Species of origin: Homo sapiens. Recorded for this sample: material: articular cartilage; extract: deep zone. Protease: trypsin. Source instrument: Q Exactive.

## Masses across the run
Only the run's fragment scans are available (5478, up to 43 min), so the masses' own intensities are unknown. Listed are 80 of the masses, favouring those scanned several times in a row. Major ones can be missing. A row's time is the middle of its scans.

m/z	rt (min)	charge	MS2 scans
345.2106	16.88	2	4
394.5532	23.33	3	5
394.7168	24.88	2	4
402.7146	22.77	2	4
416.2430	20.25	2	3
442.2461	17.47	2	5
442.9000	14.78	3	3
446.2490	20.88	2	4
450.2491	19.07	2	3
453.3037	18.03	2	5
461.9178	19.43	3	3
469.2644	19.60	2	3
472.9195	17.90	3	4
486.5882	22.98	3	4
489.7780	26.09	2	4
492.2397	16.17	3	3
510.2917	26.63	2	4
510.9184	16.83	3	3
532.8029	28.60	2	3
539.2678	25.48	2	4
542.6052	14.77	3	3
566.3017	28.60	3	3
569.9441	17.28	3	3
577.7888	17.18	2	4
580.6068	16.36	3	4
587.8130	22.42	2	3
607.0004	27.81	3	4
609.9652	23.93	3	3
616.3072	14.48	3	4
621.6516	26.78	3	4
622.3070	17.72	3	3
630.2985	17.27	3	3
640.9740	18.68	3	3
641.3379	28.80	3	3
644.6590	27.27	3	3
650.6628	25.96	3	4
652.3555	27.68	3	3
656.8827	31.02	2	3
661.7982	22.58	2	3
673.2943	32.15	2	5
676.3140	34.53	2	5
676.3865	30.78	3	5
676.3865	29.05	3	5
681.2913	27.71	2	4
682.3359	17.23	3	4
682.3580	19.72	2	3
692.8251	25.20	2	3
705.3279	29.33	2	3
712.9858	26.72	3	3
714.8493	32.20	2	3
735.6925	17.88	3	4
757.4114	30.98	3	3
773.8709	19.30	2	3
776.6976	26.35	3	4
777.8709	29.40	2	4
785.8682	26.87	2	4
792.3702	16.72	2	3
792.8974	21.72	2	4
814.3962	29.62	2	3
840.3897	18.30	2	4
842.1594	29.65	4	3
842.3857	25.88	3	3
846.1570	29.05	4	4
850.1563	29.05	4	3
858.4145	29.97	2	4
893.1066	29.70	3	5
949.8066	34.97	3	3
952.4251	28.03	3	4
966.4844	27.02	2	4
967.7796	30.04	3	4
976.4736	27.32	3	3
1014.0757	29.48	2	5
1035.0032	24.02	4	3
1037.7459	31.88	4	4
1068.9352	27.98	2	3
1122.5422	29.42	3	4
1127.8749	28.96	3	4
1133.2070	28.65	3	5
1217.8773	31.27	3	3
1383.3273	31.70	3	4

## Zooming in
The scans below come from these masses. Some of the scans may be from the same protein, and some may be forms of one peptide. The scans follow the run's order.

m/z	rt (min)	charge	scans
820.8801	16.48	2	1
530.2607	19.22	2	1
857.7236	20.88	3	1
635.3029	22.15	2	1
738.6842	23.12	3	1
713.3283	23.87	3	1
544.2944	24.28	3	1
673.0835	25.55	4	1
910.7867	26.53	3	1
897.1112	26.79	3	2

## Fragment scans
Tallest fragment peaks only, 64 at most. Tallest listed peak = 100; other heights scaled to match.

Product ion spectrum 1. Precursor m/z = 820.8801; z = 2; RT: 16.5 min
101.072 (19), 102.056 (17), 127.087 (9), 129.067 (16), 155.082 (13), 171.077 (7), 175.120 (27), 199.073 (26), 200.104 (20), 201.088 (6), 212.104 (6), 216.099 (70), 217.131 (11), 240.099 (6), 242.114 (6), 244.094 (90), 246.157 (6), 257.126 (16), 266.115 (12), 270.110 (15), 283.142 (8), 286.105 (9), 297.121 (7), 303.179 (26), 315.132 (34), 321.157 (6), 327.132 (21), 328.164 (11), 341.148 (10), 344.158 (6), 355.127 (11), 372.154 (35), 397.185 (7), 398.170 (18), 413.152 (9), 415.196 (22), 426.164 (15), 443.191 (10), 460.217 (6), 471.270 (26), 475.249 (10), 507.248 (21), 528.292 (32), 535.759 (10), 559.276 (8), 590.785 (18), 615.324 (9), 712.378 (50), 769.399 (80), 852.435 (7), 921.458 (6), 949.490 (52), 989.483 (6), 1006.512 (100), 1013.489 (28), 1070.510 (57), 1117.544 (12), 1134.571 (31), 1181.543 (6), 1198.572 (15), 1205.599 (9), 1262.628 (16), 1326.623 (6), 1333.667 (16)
Best hit: (cam)-GEAGAQGPM(ox)GPSGPAGAR [low]; or (cam)-GEAGAQGP(ox)MGPSGPAGAR [very low]; or GE(cam)AGAQGPM(ox)GPSGPAGAR [very low]
Peak assignments for the first candidate:
101.072,Imm-Q
102.056,Imm-E
127.087,internal-GP-CO
129.067,internal-AG
155.082,internal-GP
175.120,y1
200.104,internal-AQ
201.088,internal-EA
216.099,a2
242.114,internal-GPS
244.094,b2
246.157,y2
257.126,internal-GAQ
283.142,internal-QGP
297.121,b3-H2O
303.179,y3
315.132,b3
328.164,internal-AGAQ
344.158,a4
372.154,b4
415.196,a5
443.191,b5
471.270,y5
475.249,y11-CH4SO++
507.248,y11++
528.292,y6
535.759,y12++
590.785,y13-H2O++
615.324,y7
712.378,y8
769.399,y9
852.435,y10-CH4SO
949.490,y11-CH4SO
1006.512,y12-CH4SO
1013.489,y11
1070.510,y12
1134.571,y13-CH4SO
1181.543,y13-NH3
1198.572,y13
1262.628,y15-CH4SO
1326.623,y15
1333.667,y16-CH4SO

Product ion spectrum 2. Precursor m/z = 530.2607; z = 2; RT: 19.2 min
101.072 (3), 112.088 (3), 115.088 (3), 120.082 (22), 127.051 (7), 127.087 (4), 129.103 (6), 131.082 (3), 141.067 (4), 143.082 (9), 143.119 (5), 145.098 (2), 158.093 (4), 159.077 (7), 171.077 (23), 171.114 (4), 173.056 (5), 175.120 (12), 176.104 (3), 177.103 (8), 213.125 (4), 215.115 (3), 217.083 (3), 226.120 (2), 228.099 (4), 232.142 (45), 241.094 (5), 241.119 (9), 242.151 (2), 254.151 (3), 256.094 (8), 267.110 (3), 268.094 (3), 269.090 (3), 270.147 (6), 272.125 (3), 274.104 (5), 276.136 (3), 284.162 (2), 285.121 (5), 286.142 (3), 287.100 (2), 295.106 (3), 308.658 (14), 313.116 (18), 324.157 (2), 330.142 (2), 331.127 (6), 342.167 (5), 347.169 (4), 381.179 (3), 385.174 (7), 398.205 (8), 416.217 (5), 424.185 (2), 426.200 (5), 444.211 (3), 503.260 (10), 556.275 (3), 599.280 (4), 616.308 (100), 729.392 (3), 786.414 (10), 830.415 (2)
Best hit: ASDAVQSEPR [medium]
Peak assignments:
101.072,Imm-Q
112.088,Imm-R-NH3
131.082,a2
141.067,b2-H2O
158.093,y1-NH3
159.077,b2
175.120,y1
256.094,b3-H2O
274.104,b3
286.142,internal-DAV
308.658,y5++
416.217,a5
426.200,b5-H2O
444.211,b5
599.280,y5-NH3
616.308,y5
786.414,y7

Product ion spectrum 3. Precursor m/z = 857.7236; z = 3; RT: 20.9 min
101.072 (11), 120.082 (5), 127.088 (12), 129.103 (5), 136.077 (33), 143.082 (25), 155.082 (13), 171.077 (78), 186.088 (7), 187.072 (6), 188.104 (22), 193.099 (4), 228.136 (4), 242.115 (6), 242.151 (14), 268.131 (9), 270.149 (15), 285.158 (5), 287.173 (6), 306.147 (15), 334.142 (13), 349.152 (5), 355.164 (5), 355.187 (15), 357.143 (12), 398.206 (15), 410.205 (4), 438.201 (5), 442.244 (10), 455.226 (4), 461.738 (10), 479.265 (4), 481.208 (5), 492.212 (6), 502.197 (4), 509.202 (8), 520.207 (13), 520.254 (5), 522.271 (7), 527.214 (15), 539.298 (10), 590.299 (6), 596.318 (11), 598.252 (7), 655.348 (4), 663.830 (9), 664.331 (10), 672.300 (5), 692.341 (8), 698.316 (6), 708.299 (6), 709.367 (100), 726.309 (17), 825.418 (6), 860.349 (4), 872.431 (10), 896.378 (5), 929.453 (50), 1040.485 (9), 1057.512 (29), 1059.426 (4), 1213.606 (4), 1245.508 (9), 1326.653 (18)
Best hit: GEP(ox)GYP(ox)GPSGDAGAP(ox)GVQGYP(ox)GPP(ox)GPR [very low]
Peak assignments:
101.072,Imm-Q
127.088,internal-GP-CO
136.077,Imm-Y
143.082,internal-P(ox)G-CO
155.082,internal-GP
171.077,internal-P(ox)G
186.088,internal-QG
187.072,b2
228.136,internal-VQ
242.115,internal-GPS
268.131,internal-P(ox)GP
270.149,y5++
285.158,internal-GVQ
334.142,internal-P(ox)GY
349.152,internal-QGY
355.164,internal-P(ox)GPS
355.187,y7++
357.143,b4
398.206,internal-P(ox)GVQ
438.201,internal-P(ox)GPP(ox)G
442.244,y4
455.226,internal-P(ox)GVQG
492.212,a5
502.197,b5-H2O
520.207,b5
522.271,y5-NH3
527.214,internal-P(ox)GPSGD
539.298,y5
596.318,y6
663.830,y13++
664.331,y13++ M+1
692.341,y7-NH3
709.367,y7
872.431,y8
929.453,y9
1040.485,y10-NH3
1057.512,y10
1213.606,y12
1245.508,b14
1326.653,y13

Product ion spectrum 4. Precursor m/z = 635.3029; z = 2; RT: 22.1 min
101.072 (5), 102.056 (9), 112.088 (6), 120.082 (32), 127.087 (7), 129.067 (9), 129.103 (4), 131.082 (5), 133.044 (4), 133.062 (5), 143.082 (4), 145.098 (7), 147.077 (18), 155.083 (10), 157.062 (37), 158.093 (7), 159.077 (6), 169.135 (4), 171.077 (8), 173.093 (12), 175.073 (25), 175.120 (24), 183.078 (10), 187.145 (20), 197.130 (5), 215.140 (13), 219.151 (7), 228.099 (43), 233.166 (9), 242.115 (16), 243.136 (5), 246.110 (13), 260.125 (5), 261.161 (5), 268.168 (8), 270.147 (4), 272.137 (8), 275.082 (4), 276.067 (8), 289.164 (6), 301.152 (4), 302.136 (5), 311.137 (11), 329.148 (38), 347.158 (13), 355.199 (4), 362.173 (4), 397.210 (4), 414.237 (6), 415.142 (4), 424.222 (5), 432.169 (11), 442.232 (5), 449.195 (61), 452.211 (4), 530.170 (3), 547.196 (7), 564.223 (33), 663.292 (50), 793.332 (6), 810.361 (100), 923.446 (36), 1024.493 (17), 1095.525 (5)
Best hit: SSATLFVDC(cam)NR [high]
Peak assignments:
112.088,Imm-R-NH3
120.082,Imm-F
131.082,internal-SA-CO
133.044,Imm-C(cam)
145.098,internal-AT-CO
147.077,a2
155.083,internal-AT-H2O
157.062,b2-H2O
158.093,y1-NH3
159.077,internal-SA
173.093,internal-AT
175.073,b2
175.120,y1
187.145,internal-TL-CO
197.130,internal-TL-H2O
215.140,internal-TL
228.099,b3-H2O
233.166,internal-LF-CO
242.115,internal-SAT-H2O
246.110,b3
260.125,internal-SAT
261.161,internal-LF
272.137,y2-NH3
275.082,internal-C(cam)N
276.067,internal-DC(cam)
289.164,y2
329.148,b4-H2O
347.158,b4
362.173,internal-FVD
432.169,y3-NH3
442.232,b5-H2O
449.195,y3
547.196,y4-NH3
564.223,y4
663.292,y5
793.332,y6-NH3
810.361,y6
923.446,y7
1024.493,y8
1095.525,y9

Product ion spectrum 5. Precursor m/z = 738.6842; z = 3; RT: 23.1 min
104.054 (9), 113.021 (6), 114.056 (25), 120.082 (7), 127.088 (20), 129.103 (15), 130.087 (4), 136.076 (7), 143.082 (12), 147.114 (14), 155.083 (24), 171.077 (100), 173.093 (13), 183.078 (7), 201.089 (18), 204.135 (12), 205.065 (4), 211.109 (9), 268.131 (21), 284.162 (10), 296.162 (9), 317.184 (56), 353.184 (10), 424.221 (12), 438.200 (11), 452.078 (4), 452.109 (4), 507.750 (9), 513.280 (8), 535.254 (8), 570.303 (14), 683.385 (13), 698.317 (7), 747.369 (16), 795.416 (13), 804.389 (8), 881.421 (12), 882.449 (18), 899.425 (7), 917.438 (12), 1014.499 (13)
Best hit: EALGAVGMM(ox)GPP(ox)GPP(ox)GPP(ox)GYP(ox)GK [very low]; or EALGAVGM(ox)MGPP(ox)GPP(ox)GPP(ox)GYP(ox)GK [very low]; or EALGAVGMMGP(ox)P(ox)GPP(ox)GPP(ox)GYP(ox)GK [very low]
Peak assignments for the first candidate:
104.054,Imm-M
129.103,y1-H2O
130.087,y1-NH3
136.076,Imm-Y
147.114,y1
173.093,a2
183.078,b2-H2O
201.089,b2
204.135,y2
268.131,internal-GPP(ox)
296.162,b3-H2O
317.184,y3
353.184,b4-H2O
424.221,b5-H2O
438.200,internal-P(ox)GPP(ox)G
507.750,y10++
535.254,internal-PP(ox)GPP(ox)G
747.369,y7
804.389,y8
917.438,y9
1014.499,y10

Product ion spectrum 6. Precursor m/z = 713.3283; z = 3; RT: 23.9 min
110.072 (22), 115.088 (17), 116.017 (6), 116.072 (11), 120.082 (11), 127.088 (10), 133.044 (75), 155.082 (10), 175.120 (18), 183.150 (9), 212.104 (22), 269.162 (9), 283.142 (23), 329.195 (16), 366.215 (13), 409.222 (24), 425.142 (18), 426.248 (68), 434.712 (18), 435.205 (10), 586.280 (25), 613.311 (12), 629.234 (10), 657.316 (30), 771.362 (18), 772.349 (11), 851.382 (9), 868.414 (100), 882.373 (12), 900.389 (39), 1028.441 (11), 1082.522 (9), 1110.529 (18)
Best hit: GTIGFHDGDPLC(cam)PNAC(cam)PPGR [high]
Peak assignments:
110.072,Imm-H
120.082,Imm-F
127.088,internal-PG-CO
133.044,Imm-C(cam)
155.082,internal-PG
175.120,y1
212.104,internal-PN
283.142,internal-PNA
329.195,y3
409.222,y4-NH3
425.142,internal-HDGD
426.248,y4
434.712,y8++
586.280,y5
613.311,b6
657.316,y6
771.362,y7
851.382,y8-NH3
868.414,y8
882.373,b9-H2O
900.389,b9
1028.441,y9
1110.529,b11

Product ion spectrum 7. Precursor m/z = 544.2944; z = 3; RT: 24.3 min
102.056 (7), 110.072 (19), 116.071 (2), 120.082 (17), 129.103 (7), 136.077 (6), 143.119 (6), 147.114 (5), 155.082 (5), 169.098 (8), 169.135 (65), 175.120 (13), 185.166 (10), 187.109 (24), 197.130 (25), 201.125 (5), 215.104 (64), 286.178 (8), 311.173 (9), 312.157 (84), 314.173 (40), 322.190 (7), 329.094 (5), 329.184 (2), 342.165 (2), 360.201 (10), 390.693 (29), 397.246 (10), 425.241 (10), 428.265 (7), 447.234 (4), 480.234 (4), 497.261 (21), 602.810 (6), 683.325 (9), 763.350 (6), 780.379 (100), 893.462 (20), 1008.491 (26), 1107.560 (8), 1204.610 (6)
Best hit: VDVIPVN(deam)LPGEHGQR [high]
Peak assignments:
102.056,Imm-E
110.072,Imm-H
155.082,internal-PG
169.135,internal-PV-CO
175.120,y1
187.109,a2
197.130,internal-PV
215.104,b2
286.178,a3
312.157,internal-PVN(deam)
314.173,b3
342.165,y6++
360.201,y3
390.693,y7++
425.241,internal-DVIP
447.234,y8++
480.234,y4-NH3
497.261,y4
602.810,y11++
683.325,y6
763.350,y7-NH3
780.379,y7
893.462,y8
1008.491,y9
1107.560,y10
1204.610,y11

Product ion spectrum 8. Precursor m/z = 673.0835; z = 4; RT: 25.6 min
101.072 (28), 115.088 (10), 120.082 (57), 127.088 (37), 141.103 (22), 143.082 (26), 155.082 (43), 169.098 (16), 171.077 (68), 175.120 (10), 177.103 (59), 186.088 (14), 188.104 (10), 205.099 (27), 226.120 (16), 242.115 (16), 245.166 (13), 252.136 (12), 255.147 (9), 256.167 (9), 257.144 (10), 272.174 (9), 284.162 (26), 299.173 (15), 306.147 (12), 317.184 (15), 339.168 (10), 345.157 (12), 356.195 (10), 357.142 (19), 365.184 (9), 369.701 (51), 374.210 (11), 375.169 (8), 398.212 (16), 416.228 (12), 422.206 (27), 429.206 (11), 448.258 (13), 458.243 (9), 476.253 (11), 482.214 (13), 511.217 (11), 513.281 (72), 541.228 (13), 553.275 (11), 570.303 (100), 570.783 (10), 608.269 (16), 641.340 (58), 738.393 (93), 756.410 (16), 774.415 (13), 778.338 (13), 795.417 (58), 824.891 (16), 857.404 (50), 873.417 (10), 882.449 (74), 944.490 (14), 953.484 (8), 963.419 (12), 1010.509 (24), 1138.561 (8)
Best hit: GFTGLQGLP(ox)GPPGPSGDQGASGPAGPSGPR [medium]
Peak assignments:
101.072,Imm-Q
120.082,Imm-F
127.088,internal-GP-CO
141.103,internal-PA-CO
143.082,internal-P(ox)G-CO
155.082,internal-GP
169.098,internal-PA
171.077,internal-P(ox)G
175.120,y1
177.103,a2
186.088,internal-QG
205.099,b2
226.120,internal-GPA
242.115,internal-GPS
252.136,internal-GPP
255.147,y2-NH3
257.144,y5++
272.174,y2
284.162,internal-GLP(ox)
299.173,internal-GLQ
306.147,b3
339.168,internal-PGPS
345.157,b4-H2O
356.195,internal-GLQG
357.142,internal-PSGD
365.184,internal-P(ox)GPP
369.701,y8++
398.212,y9++
416.228,y4
422.206,internal-P(ox)GPPG
448.258,a5
458.243,b5-H2O
476.253,b5
511.217,internal-PGPSGD
513.281,y5
553.275,y6-NH3
570.303,y6
641.340,y7
738.393,y8
756.410,b8-H2O
774.415,b8
795.417,y9
824.891,y19++
873.417,y20++
882.449,y10
944.490,b10
953.484,y11
1010.509,y12
1138.561,y13

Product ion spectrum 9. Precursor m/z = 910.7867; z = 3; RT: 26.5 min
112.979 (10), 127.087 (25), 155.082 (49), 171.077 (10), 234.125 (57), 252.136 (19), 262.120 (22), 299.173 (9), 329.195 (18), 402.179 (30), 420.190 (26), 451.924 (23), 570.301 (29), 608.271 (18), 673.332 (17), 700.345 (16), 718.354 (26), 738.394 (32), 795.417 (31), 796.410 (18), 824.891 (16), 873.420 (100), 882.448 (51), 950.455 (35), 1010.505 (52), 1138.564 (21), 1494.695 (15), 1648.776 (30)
Best hit: (cam)-GFTGLQGLPGPPGPSGDQGASGPAGPSGPR [very low]
Peak assignments:
127.087,internal-PG-CO
155.082,internal-PG
234.125,a2
252.136,internal-PGP
262.120,b2
299.173,internal-GLQ
329.195,y3
402.179,b4-H2O
420.190,b4
570.301,y6
700.345,b7-H2O
718.354,b7
738.394,y8
795.417,y9
824.891,y19++
873.420,y20++
882.448,y10
950.455,y22++
1010.505,y12
1138.564,y13
1494.695,y17
1648.776,y19

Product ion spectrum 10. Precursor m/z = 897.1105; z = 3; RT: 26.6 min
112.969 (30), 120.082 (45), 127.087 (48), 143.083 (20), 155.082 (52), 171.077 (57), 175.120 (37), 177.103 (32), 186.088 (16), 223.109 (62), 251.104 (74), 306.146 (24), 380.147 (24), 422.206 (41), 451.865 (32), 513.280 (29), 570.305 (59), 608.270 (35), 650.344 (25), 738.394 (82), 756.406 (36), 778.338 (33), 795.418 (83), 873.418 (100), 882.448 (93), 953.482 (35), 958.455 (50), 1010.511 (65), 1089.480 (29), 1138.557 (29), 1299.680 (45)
Best hit: GFTGLQGLP(ox)GPPGPSGDQGASGPAGPSGPR [very low]
Peak assignments:
120.082,Imm-F
127.087,internal-GP-CO
143.083,internal-P(ox)G-CO
155.082,internal-GP
171.077,internal-P(ox)G
175.120,y1
177.103,a2
186.088,internal-QG
306.146,b3
422.206,internal-P(ox)GPPG
513.280,y5
570.305,y6
738.394,y8
756.406,b8-H2O
795.418,y9
873.418,y20++
882.448,y10
953.482,y11
958.455,y22++
1010.511,y12
1138.557,y13

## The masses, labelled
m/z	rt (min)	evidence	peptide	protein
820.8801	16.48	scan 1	(cam)-GEAGAQGPM(ox)GPSGPAGAR (only a guess)	COL2A1, if the peptide is right
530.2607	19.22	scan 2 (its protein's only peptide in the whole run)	ASDAVQSEPR (uncertain)	PKN1, if the peptide is right (rests on one peptide)
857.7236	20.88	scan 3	GEP(ox)GYP(ox)GPSGDAGAP(ox)GVQGYP(ox)GPP(ox)GPR (only a guess)	COL9A2, if the peptide is right
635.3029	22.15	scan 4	SSATLFVDC(cam)NR	COL9A1
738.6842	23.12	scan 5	EALGAVGMM(ox)GPP(ox)GPP(ox)GPP(ox)GYP(ox)GK (only a guess)	COL9A2, if the peptide is right
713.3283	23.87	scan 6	GTIGFHDGDPLC(cam)PNAC(cam)PPGR	COL9A1
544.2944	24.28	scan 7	VDVIPVN(deam)LPGEHGQR	FN1
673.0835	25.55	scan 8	GFTGLQGLP(ox)GPPGPSGDQGASGPAGPSGPR (uncertain)	COL2A1, if the peptide is right
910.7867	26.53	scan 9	(cam)-GFTGLQGLPGPPGPSGDQGASGPAGPSGPR (only a guess)	COL2A1, if the peptide is right
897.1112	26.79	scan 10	GFTGLQGLP(ox)GPPGPSGDQGASGPAGPSGPR (only a guess)	COL2A1, if the peptide is right

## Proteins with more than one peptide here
- Scans 4 and 6: 2 peptides of Collagen alpha-1(IX) chain (COL9A1, P20849). These scans cover residues 190-200 and 400-419 of its 921 residues.